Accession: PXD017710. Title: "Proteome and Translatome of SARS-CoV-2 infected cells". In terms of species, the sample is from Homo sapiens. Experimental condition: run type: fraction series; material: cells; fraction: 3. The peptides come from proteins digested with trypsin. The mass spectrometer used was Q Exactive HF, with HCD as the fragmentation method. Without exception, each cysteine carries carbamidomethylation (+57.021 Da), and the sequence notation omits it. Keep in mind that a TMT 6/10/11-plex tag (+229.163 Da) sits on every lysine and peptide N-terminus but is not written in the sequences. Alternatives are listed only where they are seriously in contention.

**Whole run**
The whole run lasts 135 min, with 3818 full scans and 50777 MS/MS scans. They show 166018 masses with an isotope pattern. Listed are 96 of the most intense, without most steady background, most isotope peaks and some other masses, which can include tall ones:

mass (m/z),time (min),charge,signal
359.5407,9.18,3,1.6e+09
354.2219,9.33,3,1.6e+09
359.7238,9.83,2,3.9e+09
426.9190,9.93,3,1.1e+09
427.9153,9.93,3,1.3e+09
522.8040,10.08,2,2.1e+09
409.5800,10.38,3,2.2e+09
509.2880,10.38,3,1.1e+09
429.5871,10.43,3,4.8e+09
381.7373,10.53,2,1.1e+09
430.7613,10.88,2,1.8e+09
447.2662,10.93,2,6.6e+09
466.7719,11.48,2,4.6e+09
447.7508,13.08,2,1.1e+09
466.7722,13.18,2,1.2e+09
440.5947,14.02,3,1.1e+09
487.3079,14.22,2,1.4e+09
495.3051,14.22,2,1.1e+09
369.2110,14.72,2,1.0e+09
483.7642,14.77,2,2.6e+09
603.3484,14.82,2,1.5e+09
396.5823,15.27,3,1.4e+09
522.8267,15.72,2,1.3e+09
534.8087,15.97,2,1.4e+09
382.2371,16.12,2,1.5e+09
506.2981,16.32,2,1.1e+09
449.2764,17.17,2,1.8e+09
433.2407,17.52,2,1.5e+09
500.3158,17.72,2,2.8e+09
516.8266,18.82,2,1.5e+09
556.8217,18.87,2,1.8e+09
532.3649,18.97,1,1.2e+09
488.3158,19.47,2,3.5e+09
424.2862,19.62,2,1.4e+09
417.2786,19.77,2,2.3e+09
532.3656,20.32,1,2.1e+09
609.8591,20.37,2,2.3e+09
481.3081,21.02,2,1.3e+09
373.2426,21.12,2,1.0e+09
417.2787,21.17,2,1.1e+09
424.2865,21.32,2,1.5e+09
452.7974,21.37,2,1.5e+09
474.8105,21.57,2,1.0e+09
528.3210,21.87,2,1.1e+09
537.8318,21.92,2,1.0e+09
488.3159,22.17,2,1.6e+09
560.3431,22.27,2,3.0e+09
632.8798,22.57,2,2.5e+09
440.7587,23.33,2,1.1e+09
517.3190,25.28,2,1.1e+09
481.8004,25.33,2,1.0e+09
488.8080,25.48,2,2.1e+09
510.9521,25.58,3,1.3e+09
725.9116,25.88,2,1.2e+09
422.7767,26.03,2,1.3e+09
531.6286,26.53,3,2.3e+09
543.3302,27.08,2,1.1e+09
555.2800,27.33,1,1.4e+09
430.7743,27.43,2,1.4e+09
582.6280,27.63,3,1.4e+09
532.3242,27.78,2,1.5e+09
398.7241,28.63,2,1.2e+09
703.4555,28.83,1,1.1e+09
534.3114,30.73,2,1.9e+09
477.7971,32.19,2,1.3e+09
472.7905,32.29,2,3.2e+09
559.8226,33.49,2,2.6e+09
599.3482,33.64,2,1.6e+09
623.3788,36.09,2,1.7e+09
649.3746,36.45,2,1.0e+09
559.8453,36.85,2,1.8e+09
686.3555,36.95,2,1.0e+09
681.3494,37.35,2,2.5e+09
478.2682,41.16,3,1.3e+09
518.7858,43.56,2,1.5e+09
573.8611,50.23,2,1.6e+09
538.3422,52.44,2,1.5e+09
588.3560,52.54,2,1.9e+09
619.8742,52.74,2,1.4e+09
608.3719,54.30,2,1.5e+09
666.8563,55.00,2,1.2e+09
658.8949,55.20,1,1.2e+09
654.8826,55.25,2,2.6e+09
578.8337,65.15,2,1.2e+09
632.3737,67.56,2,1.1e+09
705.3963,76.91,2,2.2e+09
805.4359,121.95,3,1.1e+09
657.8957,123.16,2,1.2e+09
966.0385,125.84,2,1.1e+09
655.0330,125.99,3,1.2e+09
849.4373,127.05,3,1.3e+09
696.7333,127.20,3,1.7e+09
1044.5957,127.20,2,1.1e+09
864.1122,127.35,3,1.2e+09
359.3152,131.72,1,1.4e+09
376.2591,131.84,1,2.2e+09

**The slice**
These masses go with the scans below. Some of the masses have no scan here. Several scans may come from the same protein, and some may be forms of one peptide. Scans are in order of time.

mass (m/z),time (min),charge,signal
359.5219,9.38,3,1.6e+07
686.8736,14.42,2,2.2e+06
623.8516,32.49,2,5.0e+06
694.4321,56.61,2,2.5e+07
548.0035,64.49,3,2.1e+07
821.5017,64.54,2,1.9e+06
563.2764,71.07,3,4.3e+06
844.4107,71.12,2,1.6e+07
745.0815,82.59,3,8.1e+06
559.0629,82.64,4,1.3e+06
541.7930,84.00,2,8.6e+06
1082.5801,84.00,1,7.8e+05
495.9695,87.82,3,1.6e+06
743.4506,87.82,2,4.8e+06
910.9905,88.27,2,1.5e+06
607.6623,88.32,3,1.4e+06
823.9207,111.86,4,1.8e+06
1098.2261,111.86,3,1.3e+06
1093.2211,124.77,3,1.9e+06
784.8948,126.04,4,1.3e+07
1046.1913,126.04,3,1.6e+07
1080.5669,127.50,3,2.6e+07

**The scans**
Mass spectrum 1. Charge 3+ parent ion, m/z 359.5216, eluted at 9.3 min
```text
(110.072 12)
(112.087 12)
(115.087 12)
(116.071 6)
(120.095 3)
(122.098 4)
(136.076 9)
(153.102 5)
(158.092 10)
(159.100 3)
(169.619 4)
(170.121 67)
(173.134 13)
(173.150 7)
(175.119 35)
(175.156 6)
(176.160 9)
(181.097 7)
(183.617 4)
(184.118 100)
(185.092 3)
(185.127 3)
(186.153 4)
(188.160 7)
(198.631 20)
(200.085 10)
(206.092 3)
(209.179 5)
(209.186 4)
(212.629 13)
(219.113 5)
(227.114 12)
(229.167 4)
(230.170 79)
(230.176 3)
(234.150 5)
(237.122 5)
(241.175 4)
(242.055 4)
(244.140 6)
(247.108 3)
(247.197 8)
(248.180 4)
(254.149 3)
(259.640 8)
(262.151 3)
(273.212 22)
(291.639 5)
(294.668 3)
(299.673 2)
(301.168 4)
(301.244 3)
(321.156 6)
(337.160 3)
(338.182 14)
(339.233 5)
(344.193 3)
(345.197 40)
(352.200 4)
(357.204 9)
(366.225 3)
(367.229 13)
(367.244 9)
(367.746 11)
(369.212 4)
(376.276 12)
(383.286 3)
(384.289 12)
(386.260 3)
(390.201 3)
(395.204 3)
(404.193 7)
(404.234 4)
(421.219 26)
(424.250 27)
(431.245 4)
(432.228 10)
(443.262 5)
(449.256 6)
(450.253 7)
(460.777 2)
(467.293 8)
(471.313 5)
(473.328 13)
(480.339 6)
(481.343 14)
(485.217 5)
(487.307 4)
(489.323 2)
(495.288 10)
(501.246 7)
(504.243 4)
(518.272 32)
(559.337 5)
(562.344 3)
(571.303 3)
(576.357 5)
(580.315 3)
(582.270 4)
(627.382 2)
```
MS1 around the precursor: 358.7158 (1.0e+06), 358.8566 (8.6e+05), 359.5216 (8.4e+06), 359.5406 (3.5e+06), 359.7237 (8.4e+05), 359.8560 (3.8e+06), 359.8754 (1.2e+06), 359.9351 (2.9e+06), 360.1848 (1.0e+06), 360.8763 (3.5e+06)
Annotated peaks: b1^2 (184.118), cleaved tag (230.170), y1 (175.119), y4-64 (518.272), b2 (424.250), y3-64 (421.219), y2 (338.182), b2^2 (212.629), b1 (367.229), imm R-17 (112.087), imm H (110.072), y1-17 (158.092), b3 (495.288), imm Y (136.076), y4-64^2 (259.640), a3 (467.293), y2-17 (321.156), a1 (339.233), y3 (485.217), y4^2 (291.639), y4 (582.270)
Peptide call: HGAPM(+15.99)YR, probability 99%

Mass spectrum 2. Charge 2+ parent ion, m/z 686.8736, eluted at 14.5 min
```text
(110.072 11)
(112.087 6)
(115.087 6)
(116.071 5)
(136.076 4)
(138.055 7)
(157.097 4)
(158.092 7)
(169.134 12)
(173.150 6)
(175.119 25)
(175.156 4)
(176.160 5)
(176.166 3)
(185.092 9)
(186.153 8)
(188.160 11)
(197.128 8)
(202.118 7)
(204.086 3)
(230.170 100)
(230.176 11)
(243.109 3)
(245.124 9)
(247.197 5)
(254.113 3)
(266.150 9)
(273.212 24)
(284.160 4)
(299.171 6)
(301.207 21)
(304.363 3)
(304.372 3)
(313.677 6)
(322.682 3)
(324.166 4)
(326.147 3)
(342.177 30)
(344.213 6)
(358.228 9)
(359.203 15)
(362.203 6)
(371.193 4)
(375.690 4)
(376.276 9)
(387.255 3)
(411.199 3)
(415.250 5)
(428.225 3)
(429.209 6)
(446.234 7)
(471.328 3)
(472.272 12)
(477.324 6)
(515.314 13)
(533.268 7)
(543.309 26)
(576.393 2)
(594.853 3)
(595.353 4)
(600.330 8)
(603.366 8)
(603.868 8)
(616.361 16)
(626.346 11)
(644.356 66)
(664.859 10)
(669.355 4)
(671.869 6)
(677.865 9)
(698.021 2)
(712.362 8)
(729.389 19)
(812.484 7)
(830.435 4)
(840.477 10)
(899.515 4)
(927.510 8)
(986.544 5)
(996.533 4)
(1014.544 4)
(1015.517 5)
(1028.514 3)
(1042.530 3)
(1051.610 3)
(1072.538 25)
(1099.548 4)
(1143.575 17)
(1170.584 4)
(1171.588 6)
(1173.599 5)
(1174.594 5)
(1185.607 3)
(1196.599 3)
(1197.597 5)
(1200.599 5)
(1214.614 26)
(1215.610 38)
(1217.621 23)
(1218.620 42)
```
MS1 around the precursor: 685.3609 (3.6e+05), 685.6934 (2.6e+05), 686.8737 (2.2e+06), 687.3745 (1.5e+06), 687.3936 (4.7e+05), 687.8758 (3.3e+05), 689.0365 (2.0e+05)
Annotated peaks: cleaved tag (230.170), b6 (644.356), y3-17 (342.177), b5 (543.309), y12 (1072.538), y1 (175.119), a1 (273.212), b1 (301.207), y7 (729.389), a6 (616.361), y3 (359.203), a5 (515.314), b4 (472.272), b6-18 (626.346), b8 (840.477), int PVS-18 (266.150), y2-17 (245.124), b2 (358.228), prec-18^2 (677.865), y7-17 (712.362), b9 (927.510), y4 (446.234), a8 (812.484), y5 (533.268), y1-17 (158.092), imm R-17 (112.087), y4-17 (429.209), a10 (986.544), y11 (1015.517), b3 (415.250), b10-18 (996.533), y8 (830.435), int PVS (284.160), int PVSS (371.193), a9 (899.515), b10 (1014.544), y4-18 (428.225), a3 (387.255), int GGGA (243.109)
Peptide call: AGGGATPVSSPSR, probability 99%

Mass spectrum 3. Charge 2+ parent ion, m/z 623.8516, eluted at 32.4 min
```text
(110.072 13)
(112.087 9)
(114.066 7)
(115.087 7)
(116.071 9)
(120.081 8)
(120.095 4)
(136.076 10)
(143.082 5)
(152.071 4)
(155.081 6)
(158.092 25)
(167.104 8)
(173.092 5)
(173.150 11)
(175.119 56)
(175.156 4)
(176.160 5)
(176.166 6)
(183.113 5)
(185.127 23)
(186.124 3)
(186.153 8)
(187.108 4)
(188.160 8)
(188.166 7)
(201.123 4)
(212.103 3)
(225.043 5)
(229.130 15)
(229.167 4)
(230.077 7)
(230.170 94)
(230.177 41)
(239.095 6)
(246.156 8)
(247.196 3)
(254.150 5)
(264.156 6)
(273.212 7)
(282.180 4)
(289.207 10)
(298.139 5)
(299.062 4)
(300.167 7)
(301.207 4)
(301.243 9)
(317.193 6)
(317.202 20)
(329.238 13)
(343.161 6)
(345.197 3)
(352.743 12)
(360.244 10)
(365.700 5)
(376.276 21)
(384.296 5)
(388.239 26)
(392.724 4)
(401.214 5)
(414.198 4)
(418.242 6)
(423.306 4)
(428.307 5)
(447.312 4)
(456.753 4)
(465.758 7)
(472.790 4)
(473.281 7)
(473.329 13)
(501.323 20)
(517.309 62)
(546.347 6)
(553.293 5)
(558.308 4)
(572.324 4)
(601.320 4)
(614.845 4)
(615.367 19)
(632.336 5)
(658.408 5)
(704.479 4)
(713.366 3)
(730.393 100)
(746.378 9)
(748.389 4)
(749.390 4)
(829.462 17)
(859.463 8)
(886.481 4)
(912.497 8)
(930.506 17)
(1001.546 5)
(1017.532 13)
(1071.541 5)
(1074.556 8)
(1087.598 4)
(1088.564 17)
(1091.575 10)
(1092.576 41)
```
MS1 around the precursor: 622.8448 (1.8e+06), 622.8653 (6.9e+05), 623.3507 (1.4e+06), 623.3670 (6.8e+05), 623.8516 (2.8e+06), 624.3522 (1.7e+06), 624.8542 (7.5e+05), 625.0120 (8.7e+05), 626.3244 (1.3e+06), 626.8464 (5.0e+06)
Annotated peaks: b5 (730.393), cleaved tag (230.170), y5 (517.309), y1 (175.119), b2 (388.239), y1-17 (158.092), int AL (185.127), b1 (317.202), b3 (501.323), b4 (615.367), b6 (829.462), b7 (930.506), y2-17 (229.130), a3 (473.329), a1 (289.207), a2 (360.244), y7 (746.378), imm R-17 (112.087), y8 (859.463), b7-18 (912.497), y2 (246.156), int AA-28 (115.087), y3-17 (300.167), int ND (230.077), y9^2 (465.758), int LND (343.161), int TA-18 (155.081), y4 (418.242), y3 (317.193), b8 (1001.546), int VT-18 (183.113), y4-17 (401.214), int AA (143.082), y6 (632.336), int TA (173.092), int ALND (414.198), y9-18^2 (456.753), prec-18^2 (614.845), int VT (201.123), b5-17 (713.366)
Peptide call: SALNDVTAAR, probability 99%

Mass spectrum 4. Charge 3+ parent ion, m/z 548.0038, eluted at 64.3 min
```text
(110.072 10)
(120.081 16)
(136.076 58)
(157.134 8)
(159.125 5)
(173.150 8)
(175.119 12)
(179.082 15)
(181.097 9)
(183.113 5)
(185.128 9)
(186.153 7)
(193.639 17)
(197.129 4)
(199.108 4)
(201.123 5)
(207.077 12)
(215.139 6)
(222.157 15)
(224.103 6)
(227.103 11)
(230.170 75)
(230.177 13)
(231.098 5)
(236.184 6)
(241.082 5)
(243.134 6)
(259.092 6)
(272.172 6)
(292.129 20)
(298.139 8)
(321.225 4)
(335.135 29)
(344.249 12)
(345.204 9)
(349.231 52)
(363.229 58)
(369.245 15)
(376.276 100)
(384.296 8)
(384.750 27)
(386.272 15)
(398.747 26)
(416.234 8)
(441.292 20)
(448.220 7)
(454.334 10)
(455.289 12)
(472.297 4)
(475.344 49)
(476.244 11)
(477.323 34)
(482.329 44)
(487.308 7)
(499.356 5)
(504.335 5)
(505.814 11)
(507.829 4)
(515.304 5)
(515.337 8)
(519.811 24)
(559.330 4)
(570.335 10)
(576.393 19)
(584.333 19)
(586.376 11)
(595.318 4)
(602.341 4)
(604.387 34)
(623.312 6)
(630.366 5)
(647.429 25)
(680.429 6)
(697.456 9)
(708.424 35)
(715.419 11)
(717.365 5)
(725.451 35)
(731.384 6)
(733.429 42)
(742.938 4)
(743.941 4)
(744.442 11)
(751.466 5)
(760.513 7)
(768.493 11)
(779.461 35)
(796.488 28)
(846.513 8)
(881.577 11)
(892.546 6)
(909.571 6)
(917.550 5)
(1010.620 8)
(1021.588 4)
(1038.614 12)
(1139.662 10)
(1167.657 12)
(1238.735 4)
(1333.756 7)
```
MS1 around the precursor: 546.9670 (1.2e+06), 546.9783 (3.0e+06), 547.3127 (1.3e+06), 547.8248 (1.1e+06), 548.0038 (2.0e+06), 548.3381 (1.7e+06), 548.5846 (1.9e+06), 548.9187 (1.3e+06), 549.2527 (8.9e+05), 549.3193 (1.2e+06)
Annotated peaks: y1 (376.276), cleaved tag (230.170), b4^2 (363.229), y2 (475.344), b2-17 (482.329), y4 (733.429), b4-17 (708.424), b5-17 (779.461), b4 (725.451), y3 (604.387), b5 (796.488), b5^2 (398.747), b7^2 (519.811), b8^2 (584.333), b1^2 (193.639), b1 (386.272), b8 (1167.657), b7 (1038.614), b6^2 (455.289), y4-18 (715.419), a6 (881.577), y3-18 (586.376), int PE (227.103), a5 (768.493), a8 (1139.662), a4 (697.456), int AI (185.128), int PEA (298.139), a7 (1010.620), int AI-28 (157.134), y5 (846.513), int EE (259.092), int IE (243.134), b6-17 (892.546), int IE-28 (215.139), b6 (909.571), y6 (917.550), b2 (499.356), int EE-28 (231.098), int EE-18 (241.082), b7-17 (1021.588), int PE-28 (199.108)
Peptide call: RLPEAIEEVK, probability 99%

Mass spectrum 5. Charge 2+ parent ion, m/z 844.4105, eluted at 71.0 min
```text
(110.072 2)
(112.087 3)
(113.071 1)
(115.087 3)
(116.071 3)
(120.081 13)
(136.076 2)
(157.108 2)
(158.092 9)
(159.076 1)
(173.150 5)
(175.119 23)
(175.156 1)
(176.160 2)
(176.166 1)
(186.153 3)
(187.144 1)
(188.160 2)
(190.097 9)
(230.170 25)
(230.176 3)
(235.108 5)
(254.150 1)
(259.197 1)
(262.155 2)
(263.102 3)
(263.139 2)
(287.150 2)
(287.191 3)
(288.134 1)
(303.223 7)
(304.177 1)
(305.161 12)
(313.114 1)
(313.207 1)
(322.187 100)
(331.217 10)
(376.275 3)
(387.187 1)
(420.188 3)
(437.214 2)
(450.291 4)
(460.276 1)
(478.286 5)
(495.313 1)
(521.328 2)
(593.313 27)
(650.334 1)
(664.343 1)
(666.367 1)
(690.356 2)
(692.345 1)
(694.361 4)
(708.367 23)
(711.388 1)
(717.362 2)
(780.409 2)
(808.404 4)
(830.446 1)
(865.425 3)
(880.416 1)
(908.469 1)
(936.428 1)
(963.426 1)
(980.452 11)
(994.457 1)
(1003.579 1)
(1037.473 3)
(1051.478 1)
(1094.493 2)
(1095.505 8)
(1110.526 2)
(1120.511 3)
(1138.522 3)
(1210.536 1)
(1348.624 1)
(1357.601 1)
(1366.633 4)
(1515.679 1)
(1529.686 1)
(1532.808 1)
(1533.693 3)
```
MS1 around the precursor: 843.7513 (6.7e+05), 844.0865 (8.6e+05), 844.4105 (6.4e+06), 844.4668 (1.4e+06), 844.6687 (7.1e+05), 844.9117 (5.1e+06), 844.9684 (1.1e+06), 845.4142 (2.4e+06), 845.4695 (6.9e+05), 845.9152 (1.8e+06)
Annotated peaks: y2 (322.187), b3 (593.313), cleaved tag (230.170), y6 (708.367), y1 (175.119), imm F (120.081), y2-17 (305.161), b7 (980.452), b1 (331.217), y1-17 (158.092), y10 (1095.505), a1 (303.223), int FD-28 (235.108), b2 (478.286), b5 (808.404), b11 (1366.633), b4 (694.361), a2 (450.291), b8 (1037.473), y3-17 (420.188), b9 (1138.522), b6 (865.425), int FD (263.102), b9-18 (1120.511), imm R-17 (112.087), y3 (437.214), a9 (1110.526), y6-18 (690.356), a5 (780.409), y1-18 (157.108), y12 (1357.601), y8 (880.416), y2-18 (304.177), y11 (1210.536), b7-17 (963.426), y9 (994.457), int DGTI (387.187), b2-18 (460.276), int GT (159.076), a4 (666.367), b11-18 (1348.624)
Peptide call: TFDTNGDGTIDFR, probability 99%

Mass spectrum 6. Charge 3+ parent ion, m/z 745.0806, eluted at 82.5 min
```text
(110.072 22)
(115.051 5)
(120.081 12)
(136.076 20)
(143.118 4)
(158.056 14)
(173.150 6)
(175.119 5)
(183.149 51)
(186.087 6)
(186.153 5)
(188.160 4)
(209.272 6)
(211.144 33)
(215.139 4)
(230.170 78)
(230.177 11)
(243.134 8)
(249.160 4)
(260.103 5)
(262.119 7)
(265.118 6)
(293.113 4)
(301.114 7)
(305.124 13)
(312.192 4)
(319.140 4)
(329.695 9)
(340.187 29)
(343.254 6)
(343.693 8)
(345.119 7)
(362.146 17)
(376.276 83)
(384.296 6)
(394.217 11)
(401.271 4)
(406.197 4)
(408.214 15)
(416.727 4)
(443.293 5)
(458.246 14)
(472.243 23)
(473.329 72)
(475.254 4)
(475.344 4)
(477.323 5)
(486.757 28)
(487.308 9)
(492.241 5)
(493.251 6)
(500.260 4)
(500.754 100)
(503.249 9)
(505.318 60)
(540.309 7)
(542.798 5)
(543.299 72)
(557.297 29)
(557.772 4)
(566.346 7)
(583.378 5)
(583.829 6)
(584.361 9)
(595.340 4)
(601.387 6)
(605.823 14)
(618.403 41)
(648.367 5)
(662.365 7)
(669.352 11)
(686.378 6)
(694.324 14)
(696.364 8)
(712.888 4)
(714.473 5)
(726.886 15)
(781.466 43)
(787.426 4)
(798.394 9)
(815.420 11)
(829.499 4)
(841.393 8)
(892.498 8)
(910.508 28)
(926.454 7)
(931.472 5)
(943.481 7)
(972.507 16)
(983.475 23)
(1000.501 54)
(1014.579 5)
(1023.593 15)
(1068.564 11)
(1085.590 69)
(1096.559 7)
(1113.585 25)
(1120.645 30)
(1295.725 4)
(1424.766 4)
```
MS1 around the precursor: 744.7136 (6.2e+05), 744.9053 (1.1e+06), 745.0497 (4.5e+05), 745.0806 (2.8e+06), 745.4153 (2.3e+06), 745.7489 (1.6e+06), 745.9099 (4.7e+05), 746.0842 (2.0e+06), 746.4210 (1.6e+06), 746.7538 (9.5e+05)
Annotated peaks: b7^2 (500.754), y1 (376.276), cleaved tag (230.170), a8 (1085.590), y2 (505.318), b7 (1000.501), int IP-28 (183.149), y4 (781.466), y3 (618.403), int IP (211.144), y7 (1120.645), int PLE (340.187), b8^2 (557.297), y5 (910.508), b8 (1113.585), b6^2 (472.243), b7-17 (983.475), imm Y (136.076), a7 (972.507), b11^2 (726.886), b5^2 (408.214), y6 (1023.593), b9^2 (605.823), b5 (815.420), b4-17 (669.352), y2-18 (487.308), b5-17 (798.394), int PLEY (503.249), b4^2 (343.693), y5-18 (892.498), int LE (243.134), b10^2 (662.365), b6 (943.481), b6-17 (926.454), b8-17 (1096.559), b3-17 (540.309), int QG (186.087), b4 (686.378), int EY-28 (265.118), b2 (443.293), b7-17^2 (492.241), int EY (293.113), int LEY (406.197), int LE-28 (215.139), a5 (787.426)
Peptide call: GRNEEQGIPLEYLEK, probability 99%

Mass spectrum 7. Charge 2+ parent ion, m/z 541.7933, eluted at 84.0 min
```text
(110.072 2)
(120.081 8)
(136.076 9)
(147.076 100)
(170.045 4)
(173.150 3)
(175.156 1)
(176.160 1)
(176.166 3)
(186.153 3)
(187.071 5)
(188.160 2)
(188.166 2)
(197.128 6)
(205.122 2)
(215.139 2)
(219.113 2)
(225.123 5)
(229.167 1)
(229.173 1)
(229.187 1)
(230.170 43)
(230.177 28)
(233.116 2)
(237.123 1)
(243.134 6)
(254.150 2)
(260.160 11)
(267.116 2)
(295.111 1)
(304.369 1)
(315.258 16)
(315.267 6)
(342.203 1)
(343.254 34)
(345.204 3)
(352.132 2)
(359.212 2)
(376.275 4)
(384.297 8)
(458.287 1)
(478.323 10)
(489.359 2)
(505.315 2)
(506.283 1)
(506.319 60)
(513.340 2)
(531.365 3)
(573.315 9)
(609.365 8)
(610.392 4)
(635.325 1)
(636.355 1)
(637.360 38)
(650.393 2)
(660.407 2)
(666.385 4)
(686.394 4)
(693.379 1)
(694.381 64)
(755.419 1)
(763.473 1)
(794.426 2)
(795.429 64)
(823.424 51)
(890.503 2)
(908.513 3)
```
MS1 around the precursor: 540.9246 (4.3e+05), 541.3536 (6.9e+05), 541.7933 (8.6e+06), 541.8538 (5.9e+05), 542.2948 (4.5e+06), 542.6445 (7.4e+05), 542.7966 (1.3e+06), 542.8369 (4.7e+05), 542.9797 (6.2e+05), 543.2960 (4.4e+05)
Annotated peaks: y1 (147.076), a5 (795.429), b4 (694.381), b2 (506.319), b5 (823.424), cleaved tag (230.170), b3 (637.360), b1 (343.254), a1 (315.258), y2 (260.160), a2 (478.323), imm Y (136.076), a3 (609.365), y2-17 (243.134), int GE (187.071), a4 (666.385), int YM-28 (267.116), int YMG (352.132), int YM (295.111)
Peptide call: LYMGEIQ, probability 95%

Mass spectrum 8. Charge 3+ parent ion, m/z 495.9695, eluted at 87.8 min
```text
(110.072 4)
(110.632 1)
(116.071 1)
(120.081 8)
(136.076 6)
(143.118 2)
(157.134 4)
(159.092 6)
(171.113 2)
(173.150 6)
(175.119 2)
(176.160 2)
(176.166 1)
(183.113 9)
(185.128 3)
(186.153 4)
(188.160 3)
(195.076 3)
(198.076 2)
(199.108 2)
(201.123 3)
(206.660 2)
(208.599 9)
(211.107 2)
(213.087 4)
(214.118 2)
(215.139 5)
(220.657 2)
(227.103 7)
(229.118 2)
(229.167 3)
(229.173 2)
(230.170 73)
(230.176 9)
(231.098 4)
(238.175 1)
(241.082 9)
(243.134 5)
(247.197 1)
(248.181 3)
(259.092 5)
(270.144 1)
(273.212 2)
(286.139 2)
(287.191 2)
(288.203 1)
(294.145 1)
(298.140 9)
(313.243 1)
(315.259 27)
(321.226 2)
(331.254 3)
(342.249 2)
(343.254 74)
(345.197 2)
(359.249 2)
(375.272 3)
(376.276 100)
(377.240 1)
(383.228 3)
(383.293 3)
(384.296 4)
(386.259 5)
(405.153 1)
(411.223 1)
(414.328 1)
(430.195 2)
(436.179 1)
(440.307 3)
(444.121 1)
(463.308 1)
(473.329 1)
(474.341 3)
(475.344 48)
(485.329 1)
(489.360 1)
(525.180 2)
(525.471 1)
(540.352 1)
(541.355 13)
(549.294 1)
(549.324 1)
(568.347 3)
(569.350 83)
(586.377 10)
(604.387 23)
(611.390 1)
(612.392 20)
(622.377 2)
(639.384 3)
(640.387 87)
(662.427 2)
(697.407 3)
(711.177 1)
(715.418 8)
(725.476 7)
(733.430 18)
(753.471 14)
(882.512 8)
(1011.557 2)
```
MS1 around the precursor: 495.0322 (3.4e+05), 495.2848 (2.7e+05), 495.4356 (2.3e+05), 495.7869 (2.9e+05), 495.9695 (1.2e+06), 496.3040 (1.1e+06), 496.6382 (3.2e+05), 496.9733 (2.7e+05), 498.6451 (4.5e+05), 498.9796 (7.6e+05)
Against scan 4, this peptide measures about 156.10 Da lighter. Recurring here: scan 4's y1, y2, y3 and y4. Moved by the same mass: that scan's b2 to 343.254 (b1 here), b4 to 569.350 (b3 here), b5 to 640.387 (b4 here), b6 to 753.471 (b5 here), b7 to 882.512 (b6 here).
Annotated peaks: y1 (376.276), b4 (640.387), b3 (569.350), b1 (343.254), cleaved tag (230.170), y2 (475.344), a1 (315.259), y3 (604.387), a4 (612.392), y4 (733.430), b5 (753.471), a3 (541.355), y3-18 (586.377), int EE-18 (241.082), int PEA (298.140), y4-18 (715.418), b6 (882.512), a5 (725.476), int PE (227.103), int EE (259.092), int IE-28 (215.139), int IE (243.134), int EE-28 (231.098), int AI-28 (157.134), b2 (440.307), int EV-28 (201.123), int AI (185.128), int PE-28 (199.108), b7 (1011.557), y1-17 (359.249), b4-18 (622.377), int EV-18 (211.107), int EV (229.118), int PEAI (411.223), y2^2 (238.175)
Peptide call: LPEAIEEVK, probability 99%

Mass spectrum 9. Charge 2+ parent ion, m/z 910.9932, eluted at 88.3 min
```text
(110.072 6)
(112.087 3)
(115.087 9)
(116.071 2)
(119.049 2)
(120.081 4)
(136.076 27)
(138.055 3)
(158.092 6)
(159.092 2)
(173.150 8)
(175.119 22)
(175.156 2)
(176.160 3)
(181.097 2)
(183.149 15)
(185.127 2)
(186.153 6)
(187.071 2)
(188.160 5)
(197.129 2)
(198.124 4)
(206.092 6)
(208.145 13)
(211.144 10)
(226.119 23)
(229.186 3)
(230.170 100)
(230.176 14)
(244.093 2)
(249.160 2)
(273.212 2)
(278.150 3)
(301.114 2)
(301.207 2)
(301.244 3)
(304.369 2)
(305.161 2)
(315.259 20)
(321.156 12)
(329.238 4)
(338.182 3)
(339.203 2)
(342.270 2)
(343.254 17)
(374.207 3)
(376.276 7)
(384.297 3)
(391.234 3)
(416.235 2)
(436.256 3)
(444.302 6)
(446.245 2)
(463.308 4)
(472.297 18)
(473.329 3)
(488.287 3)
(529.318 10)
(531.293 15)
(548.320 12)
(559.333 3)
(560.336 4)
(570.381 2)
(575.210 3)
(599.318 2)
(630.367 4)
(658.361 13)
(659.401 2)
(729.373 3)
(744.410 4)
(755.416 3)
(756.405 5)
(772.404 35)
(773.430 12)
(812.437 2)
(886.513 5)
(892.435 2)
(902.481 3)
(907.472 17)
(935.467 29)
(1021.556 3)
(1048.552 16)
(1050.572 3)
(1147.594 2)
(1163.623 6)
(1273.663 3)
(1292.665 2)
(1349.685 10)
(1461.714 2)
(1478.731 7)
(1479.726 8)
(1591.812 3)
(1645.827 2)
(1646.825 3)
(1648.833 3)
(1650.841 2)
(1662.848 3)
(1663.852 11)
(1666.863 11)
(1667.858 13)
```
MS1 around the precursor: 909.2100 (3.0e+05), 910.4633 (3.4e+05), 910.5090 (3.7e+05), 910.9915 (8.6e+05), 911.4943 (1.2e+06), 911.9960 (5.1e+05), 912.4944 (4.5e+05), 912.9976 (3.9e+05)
Annotated peaks: cleaved tag (230.170), b5 (772.404), b6 (935.467), imm Y (136.076), int PQ (226.119), y1 (175.119), a1 (315.259), b2 (472.297), a6 (907.472), b1 (343.254), b7 (1048.552), int LP-28 (183.149), y4-17 (531.293), b4 (658.361), y2-17 (321.156), y4 (548.320), y6 (773.430), y11 (1349.685), b3 (529.318), int LP (211.144), y12 13C (1479.726), y12 (1478.731), y9 (1163.623), y1-17 (158.092), a2 (444.302), y6-17 (756.405), y7 (886.513), a4 (630.367), a5 (744.410), int PQ-28 (198.124), int YLP (374.207), int LPQP (436.256), y2 (338.182), b9 (1273.663), imm R-17 (112.087), prec-17^2 (902.481), int EG (187.071), int PQPIY (599.318), int LPQ (339.203), int EN (244.093), int GEN (301.114), y10 (1292.665)
Peptide call: IEGENYLPQPIYR, probability 99%

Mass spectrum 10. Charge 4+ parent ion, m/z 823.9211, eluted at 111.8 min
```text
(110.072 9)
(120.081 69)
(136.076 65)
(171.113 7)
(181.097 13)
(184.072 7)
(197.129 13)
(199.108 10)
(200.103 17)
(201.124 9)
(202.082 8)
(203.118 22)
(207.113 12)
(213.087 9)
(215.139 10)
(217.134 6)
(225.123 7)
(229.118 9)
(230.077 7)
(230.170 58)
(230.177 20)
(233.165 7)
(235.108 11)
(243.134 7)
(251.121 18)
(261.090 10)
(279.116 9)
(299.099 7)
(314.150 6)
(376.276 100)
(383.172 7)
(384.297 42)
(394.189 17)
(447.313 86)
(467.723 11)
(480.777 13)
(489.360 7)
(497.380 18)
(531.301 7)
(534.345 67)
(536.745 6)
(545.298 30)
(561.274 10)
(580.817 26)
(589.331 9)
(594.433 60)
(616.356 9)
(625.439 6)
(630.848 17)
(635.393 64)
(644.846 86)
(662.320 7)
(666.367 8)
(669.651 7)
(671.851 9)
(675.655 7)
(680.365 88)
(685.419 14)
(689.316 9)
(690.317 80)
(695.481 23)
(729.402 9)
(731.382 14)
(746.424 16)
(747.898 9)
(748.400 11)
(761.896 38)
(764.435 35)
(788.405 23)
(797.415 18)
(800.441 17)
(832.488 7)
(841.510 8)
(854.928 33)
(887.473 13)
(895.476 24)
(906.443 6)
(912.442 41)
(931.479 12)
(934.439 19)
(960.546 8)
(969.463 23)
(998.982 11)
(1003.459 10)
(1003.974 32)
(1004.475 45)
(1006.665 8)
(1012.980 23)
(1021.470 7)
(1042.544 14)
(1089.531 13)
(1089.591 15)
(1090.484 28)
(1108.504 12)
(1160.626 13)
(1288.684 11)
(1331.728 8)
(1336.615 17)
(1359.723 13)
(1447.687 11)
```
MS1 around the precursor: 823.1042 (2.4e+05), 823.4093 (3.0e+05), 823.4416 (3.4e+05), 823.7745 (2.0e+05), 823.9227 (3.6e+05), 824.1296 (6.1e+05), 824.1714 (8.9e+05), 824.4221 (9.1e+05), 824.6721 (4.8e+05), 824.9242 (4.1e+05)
Annotated peaks: y1 (376.276), b10^2 (680.365), b9^2 (644.846), y2 (447.313), imm F (120.081), y3 (534.345), imm Y (136.076), y4 (635.393), cleaved tag (230.170), b16-17^2 (1004.475), b14^2 (912.442), b11^2 (761.896), y5 (764.435), b13^2 (854.928), b16-18^2 (1003.974), b7^2 (545.298), b8^2 (580.817), y6 (895.476), b15^2 (969.463), b12-18^2 (788.405), b16^2 (1012.980), int FM-28 (251.121), b12^2 (797.415), int AQ (200.103), y5-18 (746.424), b7 (1089.591), y7 (1042.544), b4 (685.419), b6^2 (480.777), b8 (1160.626), b10 (1359.723), int AY-28 (207.113), int AY (235.108), b9 (1288.684), int ME (261.090), b10-17^2 (671.851), int SL (201.124), int VE (229.118), int FM (279.116), a10 (1331.728), b6 (960.546), int NS (202.082), b5 (832.488), int AV (171.113), int NS-18 (184.072), int DN (230.077)
Peptide call: RAVEFQEAQAYADDNSLLFMETSAK, probability 99%

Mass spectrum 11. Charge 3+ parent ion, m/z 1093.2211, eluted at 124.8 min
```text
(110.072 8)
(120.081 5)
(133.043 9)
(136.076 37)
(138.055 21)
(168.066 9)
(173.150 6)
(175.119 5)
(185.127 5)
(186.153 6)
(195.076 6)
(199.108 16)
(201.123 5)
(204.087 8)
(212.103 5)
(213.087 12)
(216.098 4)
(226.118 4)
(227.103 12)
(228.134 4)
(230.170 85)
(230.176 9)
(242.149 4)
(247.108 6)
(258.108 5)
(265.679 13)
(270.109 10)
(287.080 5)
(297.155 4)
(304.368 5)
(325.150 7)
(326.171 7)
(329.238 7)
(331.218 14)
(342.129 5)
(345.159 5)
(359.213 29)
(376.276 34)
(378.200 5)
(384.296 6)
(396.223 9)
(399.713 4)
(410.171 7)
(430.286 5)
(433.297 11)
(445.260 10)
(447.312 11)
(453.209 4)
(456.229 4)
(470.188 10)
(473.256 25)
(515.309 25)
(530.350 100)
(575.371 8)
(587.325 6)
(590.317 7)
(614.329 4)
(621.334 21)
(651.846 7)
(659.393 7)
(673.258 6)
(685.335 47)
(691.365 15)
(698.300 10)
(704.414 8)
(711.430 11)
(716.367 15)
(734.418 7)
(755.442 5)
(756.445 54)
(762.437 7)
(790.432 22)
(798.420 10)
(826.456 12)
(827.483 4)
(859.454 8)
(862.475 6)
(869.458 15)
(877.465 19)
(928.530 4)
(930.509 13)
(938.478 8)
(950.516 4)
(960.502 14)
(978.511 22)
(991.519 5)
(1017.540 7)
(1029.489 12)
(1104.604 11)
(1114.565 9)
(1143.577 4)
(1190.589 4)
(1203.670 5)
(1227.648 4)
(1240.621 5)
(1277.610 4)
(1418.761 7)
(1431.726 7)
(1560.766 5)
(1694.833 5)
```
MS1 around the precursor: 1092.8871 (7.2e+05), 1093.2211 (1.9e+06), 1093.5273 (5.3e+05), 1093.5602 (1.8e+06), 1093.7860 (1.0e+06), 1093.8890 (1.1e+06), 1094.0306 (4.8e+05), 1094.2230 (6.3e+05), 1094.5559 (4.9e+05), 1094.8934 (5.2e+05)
Annotated peaks: cleaved tag (230.170), b4 (685.335), y1 (376.276), b1 (359.213), b2 (473.256), b6 (869.458), y10^2 (716.367), a1 (331.218), y14^2 (960.502), y6 (930.509), b7 (1029.489), y2 (447.312), a2 (445.260), b5 (798.420), imm C(cam) (133.043), y3 (575.371), y4 (704.414), y9^2 (651.846), int PDL (326.171), y7 (1017.540), y10 (1431.726), y8^2 (587.325), y2-17 (430.286), imm F (120.081), int LAC (345.159), b2-17 (456.229)
Peptide call: ENPDLACLQSIIFDEERSPEEQAK selected as M+1, probability 98%

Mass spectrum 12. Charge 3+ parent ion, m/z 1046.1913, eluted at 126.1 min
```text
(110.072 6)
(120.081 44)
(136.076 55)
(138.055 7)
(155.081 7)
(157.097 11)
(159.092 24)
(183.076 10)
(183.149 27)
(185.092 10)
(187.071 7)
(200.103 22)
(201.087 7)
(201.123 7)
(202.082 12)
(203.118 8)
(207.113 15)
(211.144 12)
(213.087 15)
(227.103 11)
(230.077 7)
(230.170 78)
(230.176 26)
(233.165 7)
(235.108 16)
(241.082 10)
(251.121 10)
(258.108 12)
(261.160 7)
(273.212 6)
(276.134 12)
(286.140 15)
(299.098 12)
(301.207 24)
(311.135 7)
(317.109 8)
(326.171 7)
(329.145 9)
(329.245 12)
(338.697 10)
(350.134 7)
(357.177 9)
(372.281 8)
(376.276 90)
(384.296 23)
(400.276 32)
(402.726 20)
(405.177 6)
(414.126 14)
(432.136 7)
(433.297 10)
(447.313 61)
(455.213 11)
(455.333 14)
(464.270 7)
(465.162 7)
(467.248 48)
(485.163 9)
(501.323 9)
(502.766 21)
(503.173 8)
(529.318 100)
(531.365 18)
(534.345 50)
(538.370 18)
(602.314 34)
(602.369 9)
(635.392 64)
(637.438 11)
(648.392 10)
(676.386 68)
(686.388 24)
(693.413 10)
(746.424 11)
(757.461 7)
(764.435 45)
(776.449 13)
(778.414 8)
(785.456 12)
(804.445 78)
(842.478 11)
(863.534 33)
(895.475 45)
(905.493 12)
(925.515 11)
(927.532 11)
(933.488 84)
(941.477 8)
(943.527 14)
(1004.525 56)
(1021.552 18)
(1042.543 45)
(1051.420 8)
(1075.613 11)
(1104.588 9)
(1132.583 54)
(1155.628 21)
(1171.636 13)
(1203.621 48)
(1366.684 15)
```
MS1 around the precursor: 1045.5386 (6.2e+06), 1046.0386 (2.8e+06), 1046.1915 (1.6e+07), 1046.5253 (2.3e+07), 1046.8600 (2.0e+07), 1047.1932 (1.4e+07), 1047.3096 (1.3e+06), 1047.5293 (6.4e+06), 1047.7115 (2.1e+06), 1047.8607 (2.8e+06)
Against scan 10, the neutral mass is about 156.10 Da lighter. Recurring here: scan 10's y1, y2, y3, y4, y5, y6 and y7. Moved by the same mass: that scan's b4 to 529.318 (b3 here), b5 to 676.386 (b4 here), b6 to 804.445 (b5 here), b7 to 933.488 (b6 here), b8 to 1004.525 (b7 here).
Annotated peaks: b3 (529.318), y1 (376.276), b6 (933.488), cleaved tag (230.170), b5 (804.445), b4 (676.386), y4 (635.392), y2 (447.313), b7 (1004.525), imm Y (136.076), b8 (1132.583), y3 (534.345), b9 (1203.621), y5 (764.435), y7 (1042.543), y6 (895.475), imm F (120.081), b2 (400.276), b1 (301.207), int AQ (200.103), y8 (1155.628), int AY (235.108), int AY-28 (207.113), b10 (1366.684), a5 (776.449), a6 (905.493), int NS (202.082), int FQ (276.134), int DNS-18 (299.098), int QE (258.108), y5-18 (746.424), a4 (648.392), int EA-18 (183.076), int QEA (329.145), a8 (1104.588), a3 (501.323), int DNS (317.109), a2 (372.281), int AD (187.071), int LF (261.160), int DN (230.077), int EA (201.087), int LF-28 (233.165), int DDNS (432.136), int YADD (465.162), int YAD (350.134), int SL (201.123), int QEA-18 (311.135), int EFQ (405.177), a1 (273.212)
Peptide call: AVEFQEAQAYADDNSLLFMETSAK, probability 99%

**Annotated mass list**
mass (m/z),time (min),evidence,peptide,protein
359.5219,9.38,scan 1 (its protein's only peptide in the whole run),HGAPM(+15.99)YR,SLC35B2 (rests on one peptide)
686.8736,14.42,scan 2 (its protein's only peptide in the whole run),AGGGATPVSSPSR,MTCL1 (rests on one peptide)
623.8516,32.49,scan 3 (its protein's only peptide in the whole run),SALNDVTAAR,TTC4 (rests on one peptide)
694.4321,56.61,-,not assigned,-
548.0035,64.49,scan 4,RLPEAIEEVK,GRHPR
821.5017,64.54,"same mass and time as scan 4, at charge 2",RLPEAIEEVK,GRHPR
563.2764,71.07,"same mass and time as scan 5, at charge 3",TFDTNGDGTIDFR,HPCAL1
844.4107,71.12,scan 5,TFDTNGDGTIDFR,HPCAL1
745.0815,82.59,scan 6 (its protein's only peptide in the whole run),GRNEEQGIPLEYLEK,DCK (rests on one peptide)
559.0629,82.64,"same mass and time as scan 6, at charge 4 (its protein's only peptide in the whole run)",GRNEEQGIPLEYLEK,DCK (rests on one peptide)
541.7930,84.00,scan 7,LYMGEIQ,SNRNP40
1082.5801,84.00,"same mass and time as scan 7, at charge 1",LYMGEIQ,SNRNP40
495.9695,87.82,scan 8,LPEAIEEVK,GRHPR
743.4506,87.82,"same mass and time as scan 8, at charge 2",LPEAIEEVK,GRHPR
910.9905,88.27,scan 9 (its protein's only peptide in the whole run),IEGENYLPQPIYR,SELENOT (rests on one peptide)
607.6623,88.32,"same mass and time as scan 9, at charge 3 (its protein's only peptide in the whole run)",IEGENYLPQPIYR,SELENOT (rests on one peptide)
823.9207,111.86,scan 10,RAVEFQEAQAYADDNSLLFMETSAK,RAB5C
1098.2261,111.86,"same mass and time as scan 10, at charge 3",RAVEFQEAQAYADDNSLLFMETSAK,RAB5C
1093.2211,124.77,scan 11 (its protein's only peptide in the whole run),ENPDLACLQSIIFDEERSPEEQAK selected as M+1,TTC4 (rests on one peptide)
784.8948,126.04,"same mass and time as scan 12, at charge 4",AVEFQEAQAYADDNSLLFMETSAK,RAB5C
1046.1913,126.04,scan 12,AVEFQEAQAYADDNSLLFMETSAK,RAB5C
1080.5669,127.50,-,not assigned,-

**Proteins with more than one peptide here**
- Scans 3 and 11: 2 peptides of Tetratricopeptide repeat protein 4 (TTC4, O95801). These scans cover residues 57-80 and 135-144 of its 387 residues.
- Scans 4 and 8: 2 peptides of Glyoxylate reductase/hydroxypyruvate reductase (GRHPR, Q9UBQ7). These scans cover residues 125-134 of its 328 residues.
- Scans 10 and 12: 2 peptides of Ras-related protein Rab-5C (RAB5C, P51148). These scans cover residues 142-166 of its 216 residues.